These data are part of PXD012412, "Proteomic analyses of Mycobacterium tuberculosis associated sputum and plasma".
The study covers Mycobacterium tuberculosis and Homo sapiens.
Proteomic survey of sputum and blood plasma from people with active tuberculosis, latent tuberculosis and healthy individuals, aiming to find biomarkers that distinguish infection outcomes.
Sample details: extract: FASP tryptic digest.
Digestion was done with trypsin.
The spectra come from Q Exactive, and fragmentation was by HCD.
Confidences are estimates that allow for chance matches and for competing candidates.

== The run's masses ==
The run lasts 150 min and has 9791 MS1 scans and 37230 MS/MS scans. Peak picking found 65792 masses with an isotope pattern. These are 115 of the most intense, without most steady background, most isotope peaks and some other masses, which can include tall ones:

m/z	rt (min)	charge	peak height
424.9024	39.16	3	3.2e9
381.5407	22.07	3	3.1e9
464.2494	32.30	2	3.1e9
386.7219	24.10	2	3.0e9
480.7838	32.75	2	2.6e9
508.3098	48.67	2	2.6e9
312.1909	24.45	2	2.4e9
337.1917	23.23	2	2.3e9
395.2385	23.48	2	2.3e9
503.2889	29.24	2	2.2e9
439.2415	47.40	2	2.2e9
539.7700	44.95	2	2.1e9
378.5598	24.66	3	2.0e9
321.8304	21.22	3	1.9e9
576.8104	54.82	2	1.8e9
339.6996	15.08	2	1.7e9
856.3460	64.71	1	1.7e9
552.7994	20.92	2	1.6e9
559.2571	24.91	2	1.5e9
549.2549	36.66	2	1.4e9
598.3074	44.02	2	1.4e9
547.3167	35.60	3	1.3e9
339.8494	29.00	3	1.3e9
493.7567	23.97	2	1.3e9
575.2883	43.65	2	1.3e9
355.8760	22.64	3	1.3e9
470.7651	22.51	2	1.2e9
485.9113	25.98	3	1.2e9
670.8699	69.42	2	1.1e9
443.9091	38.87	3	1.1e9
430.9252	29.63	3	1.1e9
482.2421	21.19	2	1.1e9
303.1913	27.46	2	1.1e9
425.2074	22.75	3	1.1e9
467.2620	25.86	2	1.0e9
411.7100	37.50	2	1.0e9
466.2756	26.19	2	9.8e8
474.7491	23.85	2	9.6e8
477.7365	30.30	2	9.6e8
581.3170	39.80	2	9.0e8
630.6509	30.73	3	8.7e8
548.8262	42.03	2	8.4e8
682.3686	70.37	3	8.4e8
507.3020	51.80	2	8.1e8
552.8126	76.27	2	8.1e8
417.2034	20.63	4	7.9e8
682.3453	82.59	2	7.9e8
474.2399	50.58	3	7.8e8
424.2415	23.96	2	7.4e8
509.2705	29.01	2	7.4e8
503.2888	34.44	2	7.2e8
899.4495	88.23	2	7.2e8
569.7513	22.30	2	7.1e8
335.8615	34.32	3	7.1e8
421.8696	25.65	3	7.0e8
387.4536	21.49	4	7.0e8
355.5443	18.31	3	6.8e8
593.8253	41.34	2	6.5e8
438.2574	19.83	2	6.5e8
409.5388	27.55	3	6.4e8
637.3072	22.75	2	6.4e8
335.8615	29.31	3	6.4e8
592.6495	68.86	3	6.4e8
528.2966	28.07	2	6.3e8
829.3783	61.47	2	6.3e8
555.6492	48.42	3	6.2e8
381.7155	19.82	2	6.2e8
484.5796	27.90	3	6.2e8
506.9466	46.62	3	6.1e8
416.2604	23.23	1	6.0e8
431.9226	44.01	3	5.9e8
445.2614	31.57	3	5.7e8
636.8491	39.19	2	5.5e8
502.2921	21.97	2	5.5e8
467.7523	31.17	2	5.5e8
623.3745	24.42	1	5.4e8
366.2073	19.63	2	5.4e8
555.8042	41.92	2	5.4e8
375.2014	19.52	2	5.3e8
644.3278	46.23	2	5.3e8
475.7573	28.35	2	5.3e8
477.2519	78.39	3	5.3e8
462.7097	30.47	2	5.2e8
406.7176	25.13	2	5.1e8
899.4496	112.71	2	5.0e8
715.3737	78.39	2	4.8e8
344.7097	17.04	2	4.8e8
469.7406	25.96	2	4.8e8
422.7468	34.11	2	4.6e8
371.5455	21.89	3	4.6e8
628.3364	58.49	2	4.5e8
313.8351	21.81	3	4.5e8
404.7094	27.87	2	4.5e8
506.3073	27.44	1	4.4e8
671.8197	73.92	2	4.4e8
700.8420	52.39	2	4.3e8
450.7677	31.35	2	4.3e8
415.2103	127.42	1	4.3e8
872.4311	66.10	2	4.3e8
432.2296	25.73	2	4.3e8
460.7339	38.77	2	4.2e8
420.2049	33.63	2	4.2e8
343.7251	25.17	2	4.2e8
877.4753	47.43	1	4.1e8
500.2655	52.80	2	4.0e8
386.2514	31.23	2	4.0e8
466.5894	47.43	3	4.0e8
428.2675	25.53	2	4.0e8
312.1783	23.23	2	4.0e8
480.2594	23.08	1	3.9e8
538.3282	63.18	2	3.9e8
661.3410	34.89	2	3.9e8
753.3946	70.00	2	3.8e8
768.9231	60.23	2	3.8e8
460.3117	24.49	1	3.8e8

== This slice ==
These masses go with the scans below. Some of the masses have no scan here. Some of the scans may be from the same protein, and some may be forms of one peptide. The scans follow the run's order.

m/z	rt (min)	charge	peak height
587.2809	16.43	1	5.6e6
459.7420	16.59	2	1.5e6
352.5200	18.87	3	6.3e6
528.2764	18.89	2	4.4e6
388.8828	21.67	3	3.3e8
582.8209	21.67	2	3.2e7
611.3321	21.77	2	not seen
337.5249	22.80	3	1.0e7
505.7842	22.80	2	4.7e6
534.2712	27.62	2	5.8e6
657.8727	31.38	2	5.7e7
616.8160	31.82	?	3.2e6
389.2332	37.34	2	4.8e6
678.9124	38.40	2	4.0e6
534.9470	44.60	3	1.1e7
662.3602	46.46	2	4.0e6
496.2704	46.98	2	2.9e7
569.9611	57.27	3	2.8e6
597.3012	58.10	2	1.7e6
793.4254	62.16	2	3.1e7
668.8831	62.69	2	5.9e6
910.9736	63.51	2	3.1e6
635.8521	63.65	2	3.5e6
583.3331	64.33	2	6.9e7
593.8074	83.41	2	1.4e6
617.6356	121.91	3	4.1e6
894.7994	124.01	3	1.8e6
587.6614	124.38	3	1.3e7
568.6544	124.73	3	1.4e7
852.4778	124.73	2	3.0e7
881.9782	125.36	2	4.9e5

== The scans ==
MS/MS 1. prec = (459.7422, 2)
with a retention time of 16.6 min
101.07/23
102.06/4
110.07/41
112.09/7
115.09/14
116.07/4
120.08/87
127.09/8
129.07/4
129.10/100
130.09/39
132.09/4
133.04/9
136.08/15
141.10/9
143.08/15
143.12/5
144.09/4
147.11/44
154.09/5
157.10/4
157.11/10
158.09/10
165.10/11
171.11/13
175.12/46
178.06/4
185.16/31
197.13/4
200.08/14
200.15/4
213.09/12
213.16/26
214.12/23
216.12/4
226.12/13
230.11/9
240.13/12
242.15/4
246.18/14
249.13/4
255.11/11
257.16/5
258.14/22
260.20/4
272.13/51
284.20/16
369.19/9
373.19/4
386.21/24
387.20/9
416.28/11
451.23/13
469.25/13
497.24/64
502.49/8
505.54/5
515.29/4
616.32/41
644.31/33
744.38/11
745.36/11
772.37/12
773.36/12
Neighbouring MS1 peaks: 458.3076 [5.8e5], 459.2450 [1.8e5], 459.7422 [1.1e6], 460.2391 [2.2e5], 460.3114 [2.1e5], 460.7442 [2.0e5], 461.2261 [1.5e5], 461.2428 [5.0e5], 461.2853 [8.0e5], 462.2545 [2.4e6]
Top candidate: RDPQFQK, 0.95
Source protein: Glucose-6-phosphate isomerase (GPI, P06744)
What each peak is: 147.11 (y1); 272.13 (b2); 369.19 (b3); 497.24 (b4); 249.13 (b4 2+); 644.31 (b5); 772.37 (b6); 129.10 (y1-H2O); 130.09 (y1-NH3); 257.16 (y2-H2O); 258.14 (y2-NH3); 255.11 (b2-NH3); 469.25 (a4); 616.32 (a5); 744.38 (a6); 451.23 (prec-NH3 2+); 101.07 (immonium Q); 112.09 (immonium R-NH3); 120.08 (immonium F)

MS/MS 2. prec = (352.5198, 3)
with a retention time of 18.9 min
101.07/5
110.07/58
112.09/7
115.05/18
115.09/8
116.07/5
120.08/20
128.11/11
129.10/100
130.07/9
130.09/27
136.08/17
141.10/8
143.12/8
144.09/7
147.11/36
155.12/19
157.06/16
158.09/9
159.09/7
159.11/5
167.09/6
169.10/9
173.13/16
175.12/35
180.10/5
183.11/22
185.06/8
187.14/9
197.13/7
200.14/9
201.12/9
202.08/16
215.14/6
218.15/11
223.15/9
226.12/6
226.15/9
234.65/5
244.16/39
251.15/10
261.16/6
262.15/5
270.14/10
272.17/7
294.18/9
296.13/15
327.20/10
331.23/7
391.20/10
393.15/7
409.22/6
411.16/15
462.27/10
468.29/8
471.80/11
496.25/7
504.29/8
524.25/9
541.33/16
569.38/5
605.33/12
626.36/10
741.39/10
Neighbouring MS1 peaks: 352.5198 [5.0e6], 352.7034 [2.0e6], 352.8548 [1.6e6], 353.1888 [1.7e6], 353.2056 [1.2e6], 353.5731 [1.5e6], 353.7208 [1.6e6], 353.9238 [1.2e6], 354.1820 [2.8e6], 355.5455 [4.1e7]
Top candidate: SNIDGTHIAK, 0.99
Source protein: Glucose-6-phosphate isomerase (GPI, P06744)
What each peak is: 147.11 (y1); 218.15 (y2); 331.23 (y3); 468.29 (y4); 234.65 (y4 2+); 626.36 (y6); 741.39 (y7); 202.08 (b2); 129.10 (y1-H2O); 130.09 (y1-NH3); 200.14 (y2-H2O); 201.12 (y2-NH3); 185.06 (b2-NH3); 296.13 (internal GTH); 409.22 (internal GTHI); 411.16 (internal DGTH); 110.07 (immonium H)

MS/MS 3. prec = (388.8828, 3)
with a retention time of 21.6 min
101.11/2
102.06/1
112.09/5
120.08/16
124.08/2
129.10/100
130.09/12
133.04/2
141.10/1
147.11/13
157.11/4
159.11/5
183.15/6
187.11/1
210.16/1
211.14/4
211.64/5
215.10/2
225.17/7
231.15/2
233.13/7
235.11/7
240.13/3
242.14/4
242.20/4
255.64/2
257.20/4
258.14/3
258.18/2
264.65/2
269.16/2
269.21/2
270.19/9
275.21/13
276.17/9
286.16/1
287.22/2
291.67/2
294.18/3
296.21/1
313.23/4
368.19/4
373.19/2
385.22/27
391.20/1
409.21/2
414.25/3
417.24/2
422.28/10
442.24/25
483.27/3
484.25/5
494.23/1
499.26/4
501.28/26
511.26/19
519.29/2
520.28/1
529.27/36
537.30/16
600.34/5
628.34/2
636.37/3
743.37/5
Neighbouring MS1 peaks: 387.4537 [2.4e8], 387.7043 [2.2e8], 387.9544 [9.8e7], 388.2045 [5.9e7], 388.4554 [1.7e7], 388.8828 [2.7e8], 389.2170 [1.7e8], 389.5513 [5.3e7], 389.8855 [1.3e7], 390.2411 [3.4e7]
Top candidate: RLDGSVDFKK, 0.99
Source protein: Fibrinogen gamma chain (FGG, P02679)
What each peak is: 147.11 (y1); 275.21 (y2); 422.28 (y3); 211.64 (y3 2+); 537.30 (y4); 269.16 (y4 2+); 636.37 (y5); 270.19 (b2); 385.22 (b3); 442.24 (b4); 529.27 (b5); 628.34 (b6); 743.37 (b7); 129.10 (y1-H2O); 130.09 (y1-NH3); 257.20 (y2-H2O); 258.18 (y2-NH3); 519.29 (y4-H2O); 520.28 (y4-NH3); 368.19 (b3-NH3); 511.26 (b5-H2O); 242.20 (a2); 414.25 (a4); 501.28 (a5); 600.34 (a6); 159.11 (internal SV-CO); 187.11 (internal SV); 215.10 (internal VD); 276.17 (internal FK); 391.20 (internal DFK); 101.11 (immonium K); 112.09 (immonium R-NH3); 120.08 (immonium F)

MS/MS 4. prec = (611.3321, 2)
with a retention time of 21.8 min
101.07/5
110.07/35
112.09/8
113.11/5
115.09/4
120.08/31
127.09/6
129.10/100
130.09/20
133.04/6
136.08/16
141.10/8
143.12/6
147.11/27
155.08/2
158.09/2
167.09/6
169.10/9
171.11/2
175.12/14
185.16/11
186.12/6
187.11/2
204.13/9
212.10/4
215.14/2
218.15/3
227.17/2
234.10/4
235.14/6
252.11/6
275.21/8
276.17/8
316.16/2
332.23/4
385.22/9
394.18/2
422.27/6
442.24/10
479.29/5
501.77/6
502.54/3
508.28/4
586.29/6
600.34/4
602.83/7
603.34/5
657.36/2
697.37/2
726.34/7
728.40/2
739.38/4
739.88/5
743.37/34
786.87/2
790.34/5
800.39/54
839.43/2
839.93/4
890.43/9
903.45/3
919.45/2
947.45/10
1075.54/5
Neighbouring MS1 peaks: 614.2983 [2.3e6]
Top candidate: RLDGSVDFK(+57.02)K, 0.40; else (+57.02)-RLDGSVDFKK, 0.15; else RLD(+57.02)GSVDFKK, 0.10; else RLDGSVD(+57.02)FKK, 0.05
These differ only in where the modification sits.
Source protein: Fibrinogen gamma chain (FGG, P02679), if the peptide is right
What each peak is for the first candidate: 147.11 (y1); 332.23 (y2); 479.29 (y3); 385.22 (b3); 442.24 (b4); 743.37 (b7); 890.43 (b8); 1075.54 (b9); 129.10 (y1-H2O); 130.09 (y1-NH3); 726.34 (b7-NH3); 112.09 (immonium R-NH3); 120.08 (immonium F)

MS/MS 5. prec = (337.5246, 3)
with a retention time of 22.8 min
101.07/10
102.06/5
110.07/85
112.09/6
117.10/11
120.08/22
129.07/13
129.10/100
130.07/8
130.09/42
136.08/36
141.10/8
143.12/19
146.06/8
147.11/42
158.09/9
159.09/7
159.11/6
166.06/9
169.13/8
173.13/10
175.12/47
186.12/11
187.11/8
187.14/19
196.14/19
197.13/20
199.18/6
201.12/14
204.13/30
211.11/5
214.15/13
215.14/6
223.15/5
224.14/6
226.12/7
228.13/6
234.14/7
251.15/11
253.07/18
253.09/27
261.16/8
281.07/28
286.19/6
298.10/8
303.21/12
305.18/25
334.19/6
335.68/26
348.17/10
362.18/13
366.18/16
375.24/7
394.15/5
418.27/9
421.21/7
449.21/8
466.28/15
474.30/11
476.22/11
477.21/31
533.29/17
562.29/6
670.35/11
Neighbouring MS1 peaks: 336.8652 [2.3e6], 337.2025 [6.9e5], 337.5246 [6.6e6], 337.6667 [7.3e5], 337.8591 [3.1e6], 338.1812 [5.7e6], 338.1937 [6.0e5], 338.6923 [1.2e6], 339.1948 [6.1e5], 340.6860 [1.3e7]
Top candidate: VQIHDITGK, 0.99
Source protein: Fibrinogen gamma chain (FGG, P02679)
What each peak is: 147.11 (y1); 204.13 (y2); 305.18 (y3); 418.27 (y4); 533.29 (y5); 670.35 (y6); 335.68 (y6 2+); 228.13 (b2); 129.10 (y1-H2O); 130.09 (y1-NH3); 186.12 (y2-H2O); 187.11 (y2-NH3); 201.12 (y4-NH3 2+); 211.11 (b2-NH3); 366.18 (internal IHD); 101.07 (immonium Q); 110.07 (immonium H)

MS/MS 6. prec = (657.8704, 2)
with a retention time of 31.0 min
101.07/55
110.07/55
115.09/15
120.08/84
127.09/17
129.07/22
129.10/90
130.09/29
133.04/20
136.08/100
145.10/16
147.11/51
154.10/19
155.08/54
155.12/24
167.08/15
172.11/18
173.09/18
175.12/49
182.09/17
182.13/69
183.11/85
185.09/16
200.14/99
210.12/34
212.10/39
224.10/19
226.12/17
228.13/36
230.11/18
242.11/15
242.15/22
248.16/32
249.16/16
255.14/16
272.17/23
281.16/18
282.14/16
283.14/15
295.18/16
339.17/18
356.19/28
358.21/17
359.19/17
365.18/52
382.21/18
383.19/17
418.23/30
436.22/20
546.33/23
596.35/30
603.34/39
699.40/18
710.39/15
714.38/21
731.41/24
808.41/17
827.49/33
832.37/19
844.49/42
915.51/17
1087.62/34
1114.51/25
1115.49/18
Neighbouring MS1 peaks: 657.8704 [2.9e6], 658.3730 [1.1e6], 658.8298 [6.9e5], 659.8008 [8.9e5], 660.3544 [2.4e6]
Top candidate: QVATALQNLQTK, 0.99
Source protein: Vinculin (VCL, P18206)
What each peak is: 147.11 (y1); 248.16 (y2); 603.34 (y5); 731.41 (y6); 844.49 (y7); 915.51 (y8); 1087.62 (y10); 228.13 (b2); 129.10 (y1-H2O); 130.09 (y1-NH3); 358.21 (y3-H2O); 359.19 (y3-NH3); 714.38 (y6-NH3); 210.12 (b2-H2O); 281.16 (b3-H2O); 282.14 (b3-NH3); 382.21 (b4-H2O); 383.19 (b4-NH3); 101.07 (a1); 200.14 (a2); 356.19 (internal LQN)

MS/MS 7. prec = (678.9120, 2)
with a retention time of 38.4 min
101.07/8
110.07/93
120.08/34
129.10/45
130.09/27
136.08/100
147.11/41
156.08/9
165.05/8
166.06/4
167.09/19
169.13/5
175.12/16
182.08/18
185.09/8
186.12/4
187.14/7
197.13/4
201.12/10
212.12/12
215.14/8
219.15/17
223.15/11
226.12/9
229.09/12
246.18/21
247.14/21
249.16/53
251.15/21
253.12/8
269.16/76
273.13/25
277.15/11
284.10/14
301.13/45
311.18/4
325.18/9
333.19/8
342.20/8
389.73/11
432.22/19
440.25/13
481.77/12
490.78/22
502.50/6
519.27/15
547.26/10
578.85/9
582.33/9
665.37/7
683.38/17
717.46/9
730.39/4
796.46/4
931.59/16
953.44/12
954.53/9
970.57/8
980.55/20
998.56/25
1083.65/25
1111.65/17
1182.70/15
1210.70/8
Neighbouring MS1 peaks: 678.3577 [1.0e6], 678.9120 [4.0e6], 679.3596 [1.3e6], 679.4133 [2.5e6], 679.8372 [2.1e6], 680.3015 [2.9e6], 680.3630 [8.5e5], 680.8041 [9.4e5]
Top candidate: RLSPQTLTTIVK, 0.99
Source protein: Grancalcin (GCA, P28676)
What each peak is: 147.11 (y1); 246.18 (y2); 582.33 (b5); 683.38 (b6); 342.20 (b6 2+); 796.46 (b7); 998.56 (b9); 1111.65 (b10); 1210.70 (b11); 129.10 (y1-H2O); 130.09 (y1-NH3); 1182.70 (y11-H2O); 665.37 (b6-H2O); 333.19 (b6-H2O 2+); 389.73 (b7-H2O 2+); 440.25 (b8-H2O 2+); 980.55 (b9-H2O); 490.78 (b9-H2O 2+); 970.57 (a9); 1083.65 (a10); 101.07 (immonium Q)

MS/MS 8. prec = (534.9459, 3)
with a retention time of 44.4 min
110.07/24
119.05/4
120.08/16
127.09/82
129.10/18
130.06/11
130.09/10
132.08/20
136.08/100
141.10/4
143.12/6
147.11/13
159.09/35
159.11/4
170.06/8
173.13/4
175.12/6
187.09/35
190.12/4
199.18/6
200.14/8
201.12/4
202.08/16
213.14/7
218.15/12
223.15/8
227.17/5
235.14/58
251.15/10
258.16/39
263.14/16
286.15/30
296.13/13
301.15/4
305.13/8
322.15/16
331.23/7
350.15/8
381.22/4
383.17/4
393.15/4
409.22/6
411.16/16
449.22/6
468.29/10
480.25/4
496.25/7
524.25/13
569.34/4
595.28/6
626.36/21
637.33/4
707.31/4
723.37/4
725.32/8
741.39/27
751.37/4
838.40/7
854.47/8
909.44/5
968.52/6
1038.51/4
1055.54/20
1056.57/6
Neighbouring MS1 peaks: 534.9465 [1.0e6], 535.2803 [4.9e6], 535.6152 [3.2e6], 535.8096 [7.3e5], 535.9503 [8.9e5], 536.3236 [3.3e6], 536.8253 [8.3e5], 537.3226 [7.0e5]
Compared with scan 2, this peptide measures about 547.28 Da heavier. Recurring here: scan 2's y1, y2, y3, y4, y6 and y7.
Top candidate: VWYVSNIDGTHIAK, 0.98
Source protein: Glucose-6-phosphate isomerase (GPI, P06744)
What each peak is: 147.11 (y1); 218.15 (y2); 331.23 (y3); 468.29 (y4); 569.34 (y5); 626.36 (y6); 741.39 (y7); 854.47 (y8); 968.52 (y9); 1055.54 (y10); 286.15 (b2); 449.22 (b3); 129.10 (y1-H2O); 130.09 (y1-NH3); 200.14 (y2-H2O); 201.12 (y2-NH3); 723.37 (y7-H2O); 1038.51 (y10-NH3); 258.16 (a2); 202.08 (internal SN); 223.15 (internal HI-CO); 235.14 (internal YV-CO); 251.15 (internal HI); 263.14 (internal YV); 296.13 (internal GTH); 301.15 (internal VSN); 322.15 (internal WY-CO); 350.15 (internal WY); 409.22 (internal GTHI); 411.16 (internal DGTH); 110.07 (immonium H); 136.08 (immonium Y); 159.09 (immonium W)

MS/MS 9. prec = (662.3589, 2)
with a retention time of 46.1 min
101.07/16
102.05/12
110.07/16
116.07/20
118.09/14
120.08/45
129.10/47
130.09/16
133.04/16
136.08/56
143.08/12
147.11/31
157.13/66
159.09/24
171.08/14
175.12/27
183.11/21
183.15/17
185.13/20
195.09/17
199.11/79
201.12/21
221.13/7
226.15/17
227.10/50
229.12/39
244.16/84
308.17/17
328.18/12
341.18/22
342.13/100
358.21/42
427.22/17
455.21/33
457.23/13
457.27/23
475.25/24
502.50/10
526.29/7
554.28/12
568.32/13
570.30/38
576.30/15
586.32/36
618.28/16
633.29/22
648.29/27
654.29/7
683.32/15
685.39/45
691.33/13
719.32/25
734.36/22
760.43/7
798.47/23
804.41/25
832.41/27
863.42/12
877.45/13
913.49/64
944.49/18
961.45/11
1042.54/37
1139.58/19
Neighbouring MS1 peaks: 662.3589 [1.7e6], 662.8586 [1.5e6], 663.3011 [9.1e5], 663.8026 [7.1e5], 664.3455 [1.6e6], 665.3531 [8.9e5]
Top candidate: ALPEDLVEVNPK, 0.99
Source protein: Plastin-2 (LCP1, P13796)
What each peak is: 147.11 (y1); 244.16 (y2); 358.21 (y3); 457.27 (y4); 586.32 (y5); 685.39 (y6); 798.47 (y7); 913.49 (y8); 1042.54 (y9); 1139.58 (y10); 570.30 (y10 2+); 185.13 (b2); 129.10 (y1-H2O); 130.09 (y1-NH3); 226.15 (y2-H2O); 341.18 (y3-NH3); 157.13 (a2); 328.18 (internal DLV); 342.13 (internal PED); 455.21 (internal LPED); 457.23 (internal EDLV); 683.32 (internal PEDLVE); 102.05 (immonium E)

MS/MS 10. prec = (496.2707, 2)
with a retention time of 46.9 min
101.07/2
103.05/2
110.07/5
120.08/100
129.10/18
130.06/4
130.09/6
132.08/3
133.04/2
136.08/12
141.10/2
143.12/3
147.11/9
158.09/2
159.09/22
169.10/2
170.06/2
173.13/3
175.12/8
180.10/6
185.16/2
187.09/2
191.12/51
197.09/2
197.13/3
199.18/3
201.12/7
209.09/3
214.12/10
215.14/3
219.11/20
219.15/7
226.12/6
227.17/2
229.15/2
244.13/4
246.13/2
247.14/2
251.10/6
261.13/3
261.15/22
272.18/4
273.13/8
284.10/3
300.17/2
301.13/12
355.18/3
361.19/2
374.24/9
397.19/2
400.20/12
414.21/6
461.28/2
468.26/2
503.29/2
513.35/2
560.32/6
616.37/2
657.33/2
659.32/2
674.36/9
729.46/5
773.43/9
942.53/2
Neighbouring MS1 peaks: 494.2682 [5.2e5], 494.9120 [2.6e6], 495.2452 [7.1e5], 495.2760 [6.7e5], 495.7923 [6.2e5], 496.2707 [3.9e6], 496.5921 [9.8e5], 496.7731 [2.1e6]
Top candidate: AFVNWINK, 0.99
Source protein: Plastin-2 (LCP1, P13796) (or a close relative)
What each peak is: 147.11 (y1); 261.15 (y2); 374.24 (y3); 560.32 (y4); 674.36 (y5); 773.43 (y6); 219.11 (b2); 129.10 (y1-H2O); 130.09 (y1-NH3); 244.13 (y2-NH3); 657.33 (y5-NH3); 300.17 (b3-H2O); 414.21 (b4-H2O); 191.12 (a2); 214.12 (internal VN); 219.15 (internal FV-CO); 247.14 (internal FV); 273.13 (internal NW-CO); 301.13 (internal NW); 361.19 (internal FVN); 400.20 (internal VNW); 120.08 (immonium F); 159.09 (immonium W)

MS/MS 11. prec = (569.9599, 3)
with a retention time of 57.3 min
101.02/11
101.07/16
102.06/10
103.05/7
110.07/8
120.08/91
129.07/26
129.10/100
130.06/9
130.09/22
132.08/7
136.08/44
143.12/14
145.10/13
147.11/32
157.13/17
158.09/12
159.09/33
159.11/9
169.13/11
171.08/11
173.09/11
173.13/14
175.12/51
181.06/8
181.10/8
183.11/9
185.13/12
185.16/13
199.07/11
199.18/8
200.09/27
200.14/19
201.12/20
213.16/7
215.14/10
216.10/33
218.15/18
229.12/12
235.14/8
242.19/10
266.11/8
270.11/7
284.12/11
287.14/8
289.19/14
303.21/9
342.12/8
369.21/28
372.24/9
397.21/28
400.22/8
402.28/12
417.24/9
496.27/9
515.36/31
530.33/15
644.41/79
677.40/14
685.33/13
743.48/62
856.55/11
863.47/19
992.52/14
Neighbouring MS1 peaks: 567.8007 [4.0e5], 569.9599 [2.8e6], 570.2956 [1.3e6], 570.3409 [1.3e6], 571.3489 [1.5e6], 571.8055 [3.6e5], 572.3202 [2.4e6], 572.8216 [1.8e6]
Top candidate: TNAETAKEWFLQAAK, 0.99
Source protein: Glucose-6-phosphate isomerase (GPI, P06744)
What each peak is: 147.11 (y1); 218.15 (y2); 289.19 (y3); 145.10 (y3 2+); 417.24 (y4); 530.33 (y5); 677.40 (y6); 863.47 (y7); 992.52 (y8); 216.10 (b2); 287.14 (b3); 129.10 (y1-H2O); 130.09 (y1-NH3); 200.14 (y2-H2O); 201.12 (y2-NH3); 400.22 (y4-NH3); 199.07 (b2-NH3); 270.11 (b3-NH3); 101.07 (immonium Q); 102.06 (immonium E); 120.08 (immonium F); 159.09 (immonium W)

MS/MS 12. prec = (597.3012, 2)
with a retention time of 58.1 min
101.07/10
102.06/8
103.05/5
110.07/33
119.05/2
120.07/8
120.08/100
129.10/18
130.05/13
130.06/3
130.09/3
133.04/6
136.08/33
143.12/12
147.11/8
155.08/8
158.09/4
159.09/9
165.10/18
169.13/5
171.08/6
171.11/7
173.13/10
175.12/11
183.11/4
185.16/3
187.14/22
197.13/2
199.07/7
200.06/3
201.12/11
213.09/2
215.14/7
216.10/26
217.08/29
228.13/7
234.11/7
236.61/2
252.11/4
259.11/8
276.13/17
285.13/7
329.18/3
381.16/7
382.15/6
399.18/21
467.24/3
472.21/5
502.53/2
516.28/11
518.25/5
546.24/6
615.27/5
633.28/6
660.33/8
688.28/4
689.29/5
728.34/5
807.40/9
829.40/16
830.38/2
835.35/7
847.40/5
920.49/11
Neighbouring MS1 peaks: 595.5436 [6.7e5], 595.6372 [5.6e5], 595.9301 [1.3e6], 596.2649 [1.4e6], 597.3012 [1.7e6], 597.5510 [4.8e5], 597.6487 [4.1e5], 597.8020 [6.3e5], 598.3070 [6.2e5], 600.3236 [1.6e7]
Top candidate: FNHFSLTLNT, 0.99
Source protein: Glucose-6-phosphate isomerase (GPI, P06744)
What each peak is: 120.07 (y1); 234.11 (y2); 399.18 (b3); 546.24 (b4); 633.28 (b5); 847.40 (b7); 102.06 (y1-H2O); 216.10 (y2-H2O); 217.08 (y2-NH3); 329.18 (y3-H2O); 381.16 (b3-H2O); 382.15 (b3-NH3); 615.27 (b5-H2O); 829.40 (b7-H2O); 830.38 (b7-NH3); 518.25 (a4); 173.13 (internal SL-CO); 183.11 (internal SL-H2O); 187.14 (internal LT-CO); 197.13 (internal LT-H2O); 201.12 (internal SL); 215.14 (internal LT); 228.13 (internal LN); 252.11 (internal NH); 285.13 (internal HF); 110.07 (immonium H); 120.08 (immonium F)

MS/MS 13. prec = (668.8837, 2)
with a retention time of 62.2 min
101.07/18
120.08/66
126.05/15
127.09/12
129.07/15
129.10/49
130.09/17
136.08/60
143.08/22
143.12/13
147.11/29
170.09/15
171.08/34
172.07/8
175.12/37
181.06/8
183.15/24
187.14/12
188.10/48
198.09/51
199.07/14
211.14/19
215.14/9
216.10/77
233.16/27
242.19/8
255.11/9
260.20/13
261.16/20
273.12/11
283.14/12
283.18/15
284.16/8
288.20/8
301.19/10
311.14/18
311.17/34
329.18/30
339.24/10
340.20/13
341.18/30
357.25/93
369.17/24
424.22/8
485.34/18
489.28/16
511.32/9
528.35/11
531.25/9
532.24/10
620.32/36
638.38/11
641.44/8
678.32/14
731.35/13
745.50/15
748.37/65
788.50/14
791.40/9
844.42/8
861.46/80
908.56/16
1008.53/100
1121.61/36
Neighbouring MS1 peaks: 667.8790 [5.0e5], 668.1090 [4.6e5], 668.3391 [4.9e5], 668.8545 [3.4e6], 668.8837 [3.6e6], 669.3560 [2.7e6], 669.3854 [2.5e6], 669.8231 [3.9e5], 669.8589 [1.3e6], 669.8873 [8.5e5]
Top candidate: QSGLYFIK(+43.01)PLK, 0.90
Source protein: Fibrinogen gamma chain (FGG, P02679)
What each peak is: 147.11 (y1); 260.20 (y2); 357.25 (y3); 528.35 (y4); 641.44 (y5); 788.50 (y6); 216.10 (b2); 273.12 (b3); 129.10 (y1-H2O); 130.09 (y1-NH3); 242.19 (y2-H2O); 339.24 (y3-H2O); 511.32 (y4-NH3); 198.09 (b2-H2O); 199.07 (b2-NH3); 255.11 (b3-H2O); 369.17 (b4-NH3); 531.25 (b5-H2O); 532.24 (b5-NH3); 678.32 (b6-H2O); 791.40 (b7-H2O); 101.07 (a1); 188.10 (a2); 424.22 (internal LYF); 120.08 (immonium F); 136.08 (immonium Y)

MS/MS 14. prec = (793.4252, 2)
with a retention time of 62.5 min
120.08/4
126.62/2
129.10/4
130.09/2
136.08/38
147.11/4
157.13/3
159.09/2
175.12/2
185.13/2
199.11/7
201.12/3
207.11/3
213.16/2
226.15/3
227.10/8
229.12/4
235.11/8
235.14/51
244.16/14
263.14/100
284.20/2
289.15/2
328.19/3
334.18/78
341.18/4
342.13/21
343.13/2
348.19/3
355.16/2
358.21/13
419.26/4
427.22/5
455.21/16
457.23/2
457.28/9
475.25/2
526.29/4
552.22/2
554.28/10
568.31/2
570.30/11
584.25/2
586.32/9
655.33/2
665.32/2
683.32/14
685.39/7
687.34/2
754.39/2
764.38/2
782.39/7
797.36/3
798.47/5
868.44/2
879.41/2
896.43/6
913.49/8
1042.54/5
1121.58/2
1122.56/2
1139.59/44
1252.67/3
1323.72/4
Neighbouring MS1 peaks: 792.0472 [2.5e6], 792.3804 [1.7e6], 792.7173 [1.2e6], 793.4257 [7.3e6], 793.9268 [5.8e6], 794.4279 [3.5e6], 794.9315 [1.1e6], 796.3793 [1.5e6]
Against scan 9, this peptide measures about 262.13 Da heavier. Recurring here: that scan's y4, y5, y6, y7, y8, y9, y10 and y10 2+.
Top candidate: VYALPEDLVEVNPK, 0.99
Source protein: Plastin-2 (LCP1, P13796)
What each peak is: 147.11 (y1); 244.16 (y2); 358.21 (y3); 457.28 (y4); 586.32 (y5); 685.39 (y6); 798.47 (y7); 913.49 (y8); 1042.54 (y9); 1139.59 (y10); 570.30 (y10 2+); 1252.67 (y11); 1323.72 (y12); 263.14 (b2); 334.18 (b3); 129.10 (y1-H2O); 130.09 (y1-NH3); 226.15 (y2-H2O); 341.18 (y3-NH3); 568.31 (y5-H2O); 1121.58 (y10-H2O); 1122.56 (y10-NH3); 235.14 (a2); 157.13 (internal AL-CO); 185.13 (internal AL); 199.11 (internal PE-CO); 201.12 (internal DL-CO); 207.11 (internal YA-CO); 213.16 (internal LV); 227.10 (internal PE); 229.12 (internal DL); 235.11 (internal YA); 328.19 (internal DLV); 342.13 (internal PED); 348.19 (internal YAL); 455.21 (internal LPED); 457.23 (internal EDLV); 554.28 (internal PEDLV); 683.32 (internal PEDLVE); 136.08 (immonium Y)

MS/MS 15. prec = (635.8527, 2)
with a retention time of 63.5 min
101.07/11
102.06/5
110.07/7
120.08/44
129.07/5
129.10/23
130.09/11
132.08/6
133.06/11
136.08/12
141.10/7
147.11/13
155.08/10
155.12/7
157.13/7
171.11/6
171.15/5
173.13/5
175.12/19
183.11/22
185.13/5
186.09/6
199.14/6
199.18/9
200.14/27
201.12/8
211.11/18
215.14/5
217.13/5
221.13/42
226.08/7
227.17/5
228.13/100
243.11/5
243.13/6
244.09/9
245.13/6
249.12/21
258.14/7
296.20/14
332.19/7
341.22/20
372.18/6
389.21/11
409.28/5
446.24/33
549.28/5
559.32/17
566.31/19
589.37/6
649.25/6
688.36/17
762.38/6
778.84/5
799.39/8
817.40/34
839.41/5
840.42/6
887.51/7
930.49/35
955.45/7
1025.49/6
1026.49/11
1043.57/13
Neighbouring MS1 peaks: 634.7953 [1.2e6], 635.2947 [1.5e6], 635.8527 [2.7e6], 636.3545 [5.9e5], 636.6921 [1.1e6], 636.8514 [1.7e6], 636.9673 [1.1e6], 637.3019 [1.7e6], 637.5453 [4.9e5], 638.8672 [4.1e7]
Top candidate: LNILEEIGGGQK, 0.99
Source protein: Plastin-2 (LCP1, P13796)
What each peak is: 147.11 (y1); 332.19 (y3); 389.21 (y4); 446.24 (y5); 559.32 (y6); 688.36 (y7); 817.40 (y8); 930.49 (y9); 1043.57 (y10); 228.13 (b2); 341.22 (b3); 129.10 (y1-H2O); 130.09 (y1-NH3); 258.14 (y2-NH3); 799.39 (y8-H2O); 211.11 (b2-NH3); 200.14 (a2); 171.11 (internal IG); 186.09 (internal GQ); 199.18 (internal IL-CO); 215.14 (internal LE-CO); 227.17 (internal IL); 243.11 (internal GGQ); 243.13 (internal LE); 372.18 (internal LEE); 101.07 (immonium Q); 102.06 (immonium E)

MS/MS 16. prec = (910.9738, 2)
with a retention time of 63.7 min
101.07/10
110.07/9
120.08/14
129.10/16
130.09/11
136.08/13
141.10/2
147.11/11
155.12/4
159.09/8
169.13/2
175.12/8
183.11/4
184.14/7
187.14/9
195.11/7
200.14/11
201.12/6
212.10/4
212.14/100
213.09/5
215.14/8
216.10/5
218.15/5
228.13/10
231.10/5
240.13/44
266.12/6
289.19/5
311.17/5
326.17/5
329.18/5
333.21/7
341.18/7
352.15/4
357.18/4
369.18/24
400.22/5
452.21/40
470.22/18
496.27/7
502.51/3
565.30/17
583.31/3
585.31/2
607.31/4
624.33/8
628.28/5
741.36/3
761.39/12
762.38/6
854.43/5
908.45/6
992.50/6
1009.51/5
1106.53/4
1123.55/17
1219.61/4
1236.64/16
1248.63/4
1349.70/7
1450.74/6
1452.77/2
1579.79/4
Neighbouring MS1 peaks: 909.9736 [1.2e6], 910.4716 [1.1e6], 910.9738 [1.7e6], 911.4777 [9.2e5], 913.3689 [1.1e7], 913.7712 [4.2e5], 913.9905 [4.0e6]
Against scan 11, this peptide measures about 113.08 Da heavier. Recurring here: that scan's y1, y2, y3 and y8. Moved by the same mass: that scan's b3 to 400.22 (b4 here).
Top candidate: ITNAETAKEWFLQAAK, 0.80
Source protein: Glucose-6-phosphate isomerase (GPI, P06744), if the peptide is right
What each peak is: 147.11 (y1); 218.15 (y2); 289.19 (y3); 992.50 (y8); 854.43 (y15 2+); 215.14 (b2); 329.18 (b3); 400.22 (b4); 129.10 (y1-H2O); 130.09 (y1-NH3); 200.14 (y2-H2O); 201.12 (y2-NH3); 311.17 (b3-H2O); 187.14 (a2); 101.07 (immonium Q); 120.08 (immonium F); 159.09 (immonium W)

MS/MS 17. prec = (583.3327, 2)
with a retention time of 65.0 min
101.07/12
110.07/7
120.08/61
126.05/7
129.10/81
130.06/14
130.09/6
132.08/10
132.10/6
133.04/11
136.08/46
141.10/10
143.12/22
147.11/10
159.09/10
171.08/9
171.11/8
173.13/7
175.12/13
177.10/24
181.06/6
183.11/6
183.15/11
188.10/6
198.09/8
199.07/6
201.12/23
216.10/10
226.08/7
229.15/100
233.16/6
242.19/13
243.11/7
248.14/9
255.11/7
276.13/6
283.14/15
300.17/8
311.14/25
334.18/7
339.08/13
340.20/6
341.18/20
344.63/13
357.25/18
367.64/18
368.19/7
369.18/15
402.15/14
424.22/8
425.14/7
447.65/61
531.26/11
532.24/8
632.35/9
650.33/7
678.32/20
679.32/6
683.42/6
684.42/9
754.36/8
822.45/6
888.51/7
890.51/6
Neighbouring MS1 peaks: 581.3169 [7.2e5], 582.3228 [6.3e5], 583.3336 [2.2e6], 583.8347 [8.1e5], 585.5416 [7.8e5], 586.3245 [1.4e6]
Top candidate: QSGLYFIKPL, 0.70
Source protein: Fibrinogen gamma chain (FGG, P02679), if the peptide is right
What each peak is: 132.10 (y1); 229.15 (y2); 357.25 (y3); 216.10 (b2); 198.09 (b2-H2O); 199.07 (b2-NH3); 255.11 (b3-H2O); 368.19 (b4-H2O); 369.18 (b4-NH3); 531.26 (b5-H2O); 532.24 (b5-NH3); 678.32 (b6-H2O); 679.32 (b6-NH3); 101.07 (a1); 188.10 (a2); 334.18 (internal GLY); 424.22 (internal LYF); 120.08 (immonium F); 136.08 (immonium Y)

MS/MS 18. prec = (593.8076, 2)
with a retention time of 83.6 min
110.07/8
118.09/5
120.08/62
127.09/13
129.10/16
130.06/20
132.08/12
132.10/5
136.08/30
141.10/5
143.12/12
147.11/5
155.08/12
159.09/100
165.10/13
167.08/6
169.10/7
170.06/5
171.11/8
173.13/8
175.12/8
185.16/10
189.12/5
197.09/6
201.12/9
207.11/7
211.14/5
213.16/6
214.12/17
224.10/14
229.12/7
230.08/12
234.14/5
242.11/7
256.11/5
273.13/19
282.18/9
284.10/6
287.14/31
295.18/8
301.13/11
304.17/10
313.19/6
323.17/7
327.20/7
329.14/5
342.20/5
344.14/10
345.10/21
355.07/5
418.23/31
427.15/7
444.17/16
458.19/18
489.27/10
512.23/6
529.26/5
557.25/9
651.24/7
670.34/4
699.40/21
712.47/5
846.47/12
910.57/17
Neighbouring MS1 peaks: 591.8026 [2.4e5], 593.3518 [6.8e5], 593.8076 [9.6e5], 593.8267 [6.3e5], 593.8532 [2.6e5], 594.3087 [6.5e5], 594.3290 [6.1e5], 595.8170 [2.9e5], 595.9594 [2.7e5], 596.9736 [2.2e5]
Top candidate: VNDDIIVNWV, 0.95
Source protein: Plastin-2 (LCP1, P13796)
What each peak is: 118.09 (y1); 304.17 (y2); 214.12 (b2); 329.14 (b3); 444.17 (b4); 557.25 (b5); 670.34 (b6); 197.09 (b2-NH3); 427.15 (b4-NH3); 529.26 (a5); 327.20 (internal IVN); 342.20 (internal DII); 344.14 (internal DDI); 345.10 (internal NDD); 458.19 (internal NDDI); 159.09 (immonium W)

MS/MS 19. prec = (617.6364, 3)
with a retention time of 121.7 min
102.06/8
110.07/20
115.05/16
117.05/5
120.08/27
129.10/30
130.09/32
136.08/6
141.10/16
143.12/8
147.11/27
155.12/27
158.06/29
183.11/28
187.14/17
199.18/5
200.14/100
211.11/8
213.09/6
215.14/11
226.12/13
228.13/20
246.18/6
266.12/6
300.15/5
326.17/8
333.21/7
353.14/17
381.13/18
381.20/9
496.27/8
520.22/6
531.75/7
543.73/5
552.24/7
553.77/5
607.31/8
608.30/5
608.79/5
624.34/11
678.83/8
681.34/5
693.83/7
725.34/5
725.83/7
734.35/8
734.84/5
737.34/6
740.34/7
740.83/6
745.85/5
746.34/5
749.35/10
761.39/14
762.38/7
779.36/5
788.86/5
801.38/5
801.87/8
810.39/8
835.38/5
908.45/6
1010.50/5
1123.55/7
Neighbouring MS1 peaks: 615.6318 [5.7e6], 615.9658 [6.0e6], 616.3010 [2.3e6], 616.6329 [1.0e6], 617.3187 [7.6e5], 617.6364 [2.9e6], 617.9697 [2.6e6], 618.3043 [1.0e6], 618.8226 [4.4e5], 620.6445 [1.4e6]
Top candidate: LFETQESGDLNEELVK, 0.25
What each peak is: 147.11 (y1); 246.18 (y2); 835.38 (b7); 129.10 (y1-H2O); 130.09 (y1-NH3); 102.06 (immonium E); 120.08 (immonium F)

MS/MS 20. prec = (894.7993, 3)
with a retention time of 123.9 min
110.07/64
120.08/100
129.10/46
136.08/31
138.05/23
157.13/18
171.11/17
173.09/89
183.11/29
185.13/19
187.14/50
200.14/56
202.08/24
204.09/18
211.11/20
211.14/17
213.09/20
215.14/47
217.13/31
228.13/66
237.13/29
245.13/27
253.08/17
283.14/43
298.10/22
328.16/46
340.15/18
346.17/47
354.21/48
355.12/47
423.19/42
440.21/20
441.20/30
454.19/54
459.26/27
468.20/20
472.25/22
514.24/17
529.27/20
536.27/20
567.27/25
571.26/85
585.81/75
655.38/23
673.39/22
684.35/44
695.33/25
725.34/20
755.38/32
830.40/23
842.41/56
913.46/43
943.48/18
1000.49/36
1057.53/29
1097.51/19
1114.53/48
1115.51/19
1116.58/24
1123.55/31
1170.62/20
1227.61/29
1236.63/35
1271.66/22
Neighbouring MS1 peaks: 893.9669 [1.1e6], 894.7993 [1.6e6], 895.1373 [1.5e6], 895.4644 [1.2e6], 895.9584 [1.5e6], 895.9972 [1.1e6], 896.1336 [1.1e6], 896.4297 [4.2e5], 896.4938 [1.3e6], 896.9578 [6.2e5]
Top candidate: LTPFTIQENLNLALNSASAIGC(+57.02)HVV, 0.99
Source protein: Plastin-2 (LCP1, P13796)
What each peak is: 354.21 (y3); 514.24 (y4); 571.26 (y5); 684.35 (y6); 755.38 (y7); 842.41 (y8); 913.46 (y9); 1000.49 (y10); 1114.53 (y11); 1227.61 (y12); 215.14 (b2); 459.26 (b4); 673.39 (b6); 1271.66 (b11); 1097.51 (y11-NH3); 655.38 (b6-H2O); 187.14 (a2); 328.16 (internal TPF-H2O); 346.17 (internal TPF); 355.12 (internal GC(+57.02)H); 454.19 (internal GC(+57.02)HV); 468.20 (internal IGC(+57.02)H); 110.07 (immonium H); 120.08 (immonium F)

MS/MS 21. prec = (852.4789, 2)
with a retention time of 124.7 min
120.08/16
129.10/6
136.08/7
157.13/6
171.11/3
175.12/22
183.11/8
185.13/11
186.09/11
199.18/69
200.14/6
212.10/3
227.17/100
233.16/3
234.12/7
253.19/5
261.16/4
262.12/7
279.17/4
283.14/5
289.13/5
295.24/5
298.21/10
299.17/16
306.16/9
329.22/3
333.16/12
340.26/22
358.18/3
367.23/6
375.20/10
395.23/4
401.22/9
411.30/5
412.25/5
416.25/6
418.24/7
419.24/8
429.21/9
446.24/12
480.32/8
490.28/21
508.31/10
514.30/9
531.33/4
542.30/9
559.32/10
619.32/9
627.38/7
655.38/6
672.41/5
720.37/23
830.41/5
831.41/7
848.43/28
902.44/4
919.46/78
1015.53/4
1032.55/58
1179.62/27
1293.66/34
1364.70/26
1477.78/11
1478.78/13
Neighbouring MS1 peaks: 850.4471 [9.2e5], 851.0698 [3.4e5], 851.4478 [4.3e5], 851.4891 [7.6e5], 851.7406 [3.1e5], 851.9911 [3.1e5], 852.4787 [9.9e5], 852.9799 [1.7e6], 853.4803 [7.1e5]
Top candidate: ILLANFLAQTEALMR, 0.99
Source protein: Glucose-6-phosphate isomerase (GPI, P06744)
What each peak is: 175.12 (y1); 306.16 (y2); 419.24 (y3); 490.28 (y4); 619.32 (y5); 720.37 (y6); 848.43 (y7); 919.46 (y8); 1032.55 (y9); 1179.62 (y10); 1293.66 (y11); 1364.70 (y12); 1477.78 (y13); 227.17 (b2); 340.26 (b3); 411.30 (b4); 672.41 (b6); 289.13 (y2-NH3); 830.41 (y7-H2O); 831.41 (y7-NH3); 902.44 (y8-NH3); 1015.53 (y9-NH3); 508.31 (b5-NH3); 655.38 (b6-NH3); 199.18 (a2); 157.13 (internal LA-CO); 185.13 (internal LA); 186.09 (internal AN); 233.16 (internal FL-CO); 234.12 (internal NF-CO); 261.16 (internal FL); 262.12 (internal NF); 298.21 (internal LLA); 299.17 (internal LAN); 333.16 (internal ANF); 375.20 (internal NFL); 412.25 (internal LLAN); 446.24 (internal LANF); 120.08 (immonium F); 1478.78 (y13 isotope)

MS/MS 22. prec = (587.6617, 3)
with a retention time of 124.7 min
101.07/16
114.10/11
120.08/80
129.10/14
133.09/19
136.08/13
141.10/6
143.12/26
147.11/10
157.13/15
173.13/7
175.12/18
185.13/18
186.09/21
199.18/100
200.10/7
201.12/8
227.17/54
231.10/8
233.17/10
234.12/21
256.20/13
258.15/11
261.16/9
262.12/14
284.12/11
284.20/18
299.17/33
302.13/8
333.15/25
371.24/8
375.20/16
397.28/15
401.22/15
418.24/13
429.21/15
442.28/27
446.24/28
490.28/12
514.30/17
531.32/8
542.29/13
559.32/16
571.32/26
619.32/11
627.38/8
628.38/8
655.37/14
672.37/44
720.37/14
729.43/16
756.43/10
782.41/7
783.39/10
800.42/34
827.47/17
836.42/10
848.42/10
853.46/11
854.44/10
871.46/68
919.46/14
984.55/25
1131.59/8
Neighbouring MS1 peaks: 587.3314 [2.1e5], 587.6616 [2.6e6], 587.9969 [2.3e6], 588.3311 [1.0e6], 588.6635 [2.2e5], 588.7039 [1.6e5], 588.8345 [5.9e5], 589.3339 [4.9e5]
Relative to scan 21, the neutral mass is about 57.02 Da heavier. Recurring here: scan 21's y1, y4, y5, y6, y7 and y8. Moved by the same mass: that scan's b2 to 284.20, b3 to 397.28, b6 to 729.43.
Top candidate: (+57.02)-ILLANFLAQTEALMR, 0.70
Source protein: Glucose-6-phosphate isomerase (GPI, P06744), if the peptide is right
What each peak is: 175.12 (y1); 490.28 (y4); 619.32 (y5); 720.37 (y6); 848.42 (y7); 919.46 (y8); 284.20 (b2); 397.28 (b3); 729.43 (b6); 143.12 (a1); 256.20 (a2); 284.12 (internal TEA-H2O); 299.17 (internal LAN); 302.13 (internal TEA); 333.15 (internal ANF); 375.20 (internal NFL); 446.24 (internal LANF); 101.07 (immonium Q); 120.08 (immonium F)

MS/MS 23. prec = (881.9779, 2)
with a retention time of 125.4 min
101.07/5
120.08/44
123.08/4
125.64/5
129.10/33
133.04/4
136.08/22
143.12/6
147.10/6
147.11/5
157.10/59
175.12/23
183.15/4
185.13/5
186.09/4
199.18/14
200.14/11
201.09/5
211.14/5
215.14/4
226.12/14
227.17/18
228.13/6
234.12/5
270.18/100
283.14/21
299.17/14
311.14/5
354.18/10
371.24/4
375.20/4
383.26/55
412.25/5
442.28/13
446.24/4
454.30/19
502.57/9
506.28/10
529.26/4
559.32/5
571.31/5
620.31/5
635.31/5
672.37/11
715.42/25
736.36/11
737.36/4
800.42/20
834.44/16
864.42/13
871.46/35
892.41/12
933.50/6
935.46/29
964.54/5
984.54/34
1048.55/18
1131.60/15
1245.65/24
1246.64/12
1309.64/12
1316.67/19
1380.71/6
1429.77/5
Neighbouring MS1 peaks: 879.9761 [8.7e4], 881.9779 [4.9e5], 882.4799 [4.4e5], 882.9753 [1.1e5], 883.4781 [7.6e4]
Top candidate: (+43.01)-ILLANFLAQTEALM(+15.99)R, 0.90
Source protein: Glucose-6-phosphate isomerase (GPI, P06744)
What each peak is: 175.12 (y1); 506.28 (y4); 635.31 (y5); 736.36 (y6); 864.42 (y7); 935.46 (y8); 1048.55 (y9); 1309.64 (y11); 1380.71 (y12); 157.10 (b1); 270.18 (b2); 383.26 (b3); 454.30 (b4); 715.42 (b6); 371.24 (y3-CH4SO); 442.28 (y4-CH4SO); 672.37 (y6-CH4SO); 800.42 (y7-CH4SO); 871.46 (y8-CH4SO); 984.54 (y9-CH4SO); 1245.65 (y11-CH4SO); 1429.77 (y13-CH4SO); 129.10 (a1); 185.13 (internal LA); 186.09 (internal AN); 199.18 (internal LL-CO); 201.09 (internal EA); 227.17 (internal LL); 299.17 (internal LAN); 375.20 (internal NFL); 412.25 (internal LLAN); 446.24 (internal LANF); 101.07 (immonium Q); 120.08 (immonium F)

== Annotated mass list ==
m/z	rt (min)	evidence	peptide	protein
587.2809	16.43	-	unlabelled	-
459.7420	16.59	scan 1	RDPQFQK	GPI
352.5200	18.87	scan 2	SNIDGTHIAK	GPI
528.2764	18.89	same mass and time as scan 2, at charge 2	SNIDGTHIAK	GPI
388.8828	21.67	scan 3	RLDGSVDFKK	FGG
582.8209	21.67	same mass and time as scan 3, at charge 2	RLDGSVDFKK	FGG
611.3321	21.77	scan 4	RLDGSVDFK(+57.02)K (only a guess)	FGG, if the peptide is right
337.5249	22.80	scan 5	VQIHDITGK	FGG
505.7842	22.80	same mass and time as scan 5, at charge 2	VQIHDITGK	FGG
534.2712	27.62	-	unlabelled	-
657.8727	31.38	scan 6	QVATALQNLQTK	VCL
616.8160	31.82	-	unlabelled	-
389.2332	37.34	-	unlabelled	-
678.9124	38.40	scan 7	RLSPQTLTTIVK	GCA
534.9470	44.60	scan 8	VWYVSNIDGTHIAK	GPI
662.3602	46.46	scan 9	ALPEDLVEVNPK	LCP1
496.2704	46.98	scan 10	AFVNWINK	LCP1 (or a close relative)
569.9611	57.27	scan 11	TNAETAKEWFLQAAK	GPI
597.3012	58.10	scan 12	FNHFSLTLNT	GPI
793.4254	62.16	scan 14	VYALPEDLVEVNPK	LCP1
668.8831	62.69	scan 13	QSGLYFIK(+43.01)PLK	FGG
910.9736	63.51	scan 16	ITNAETAKEWFLQAAK (uncertain)	GPI, if the peptide is right
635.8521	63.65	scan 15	LNILEEIGGGQK	LCP1
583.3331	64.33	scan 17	QSGLYFIKPL (uncertain)	FGG, if the peptide is right
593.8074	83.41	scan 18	VNDDIIVNWV	LCP1
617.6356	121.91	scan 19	LFETQESGDLNEELVK (only a guess)	-
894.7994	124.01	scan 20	LTPFTIQENLNLALNSASAIGC(+57.02)HVV	LCP1
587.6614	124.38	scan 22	(+57.02)-ILLANFLAQTEALMR (uncertain)	GPI, if the peptide is right
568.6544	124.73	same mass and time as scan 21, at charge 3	ILLANFLAQTEALMR	GPI
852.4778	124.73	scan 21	ILLANFLAQTEALMR	GPI
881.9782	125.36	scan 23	(+43.01)-ILLANFLAQTEALM(+15.99)R	GPI

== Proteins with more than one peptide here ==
- Scans 1, 2, 8, 11, 12, 21 and 23: 6 peptides of Glucose-6-phosphate isomerase (GPI, P06744). These scans cover residues 6-12, 37-46, 181-194, 220-234 and 424-438 of its 558 residues. Scans 16 and 22 may belong here too.
- Scans 3, 5 and 13: 3 peptides of Fibrinogen gamma chain (FGG, P02679). These scans cover residues 169-177, 189-199 and 223-232 of its 453 residues. Scans 4 and 17 may belong here too.
- Scans 9, 10, 14, 15, 18 and 20: 6 peptides of Plastin-2 (LCP1, P13796). These scans cover residues 125-132, 185-209, 504-525 and 597-610 of its 627 residues. 1 of the peptides could also come from a close relative.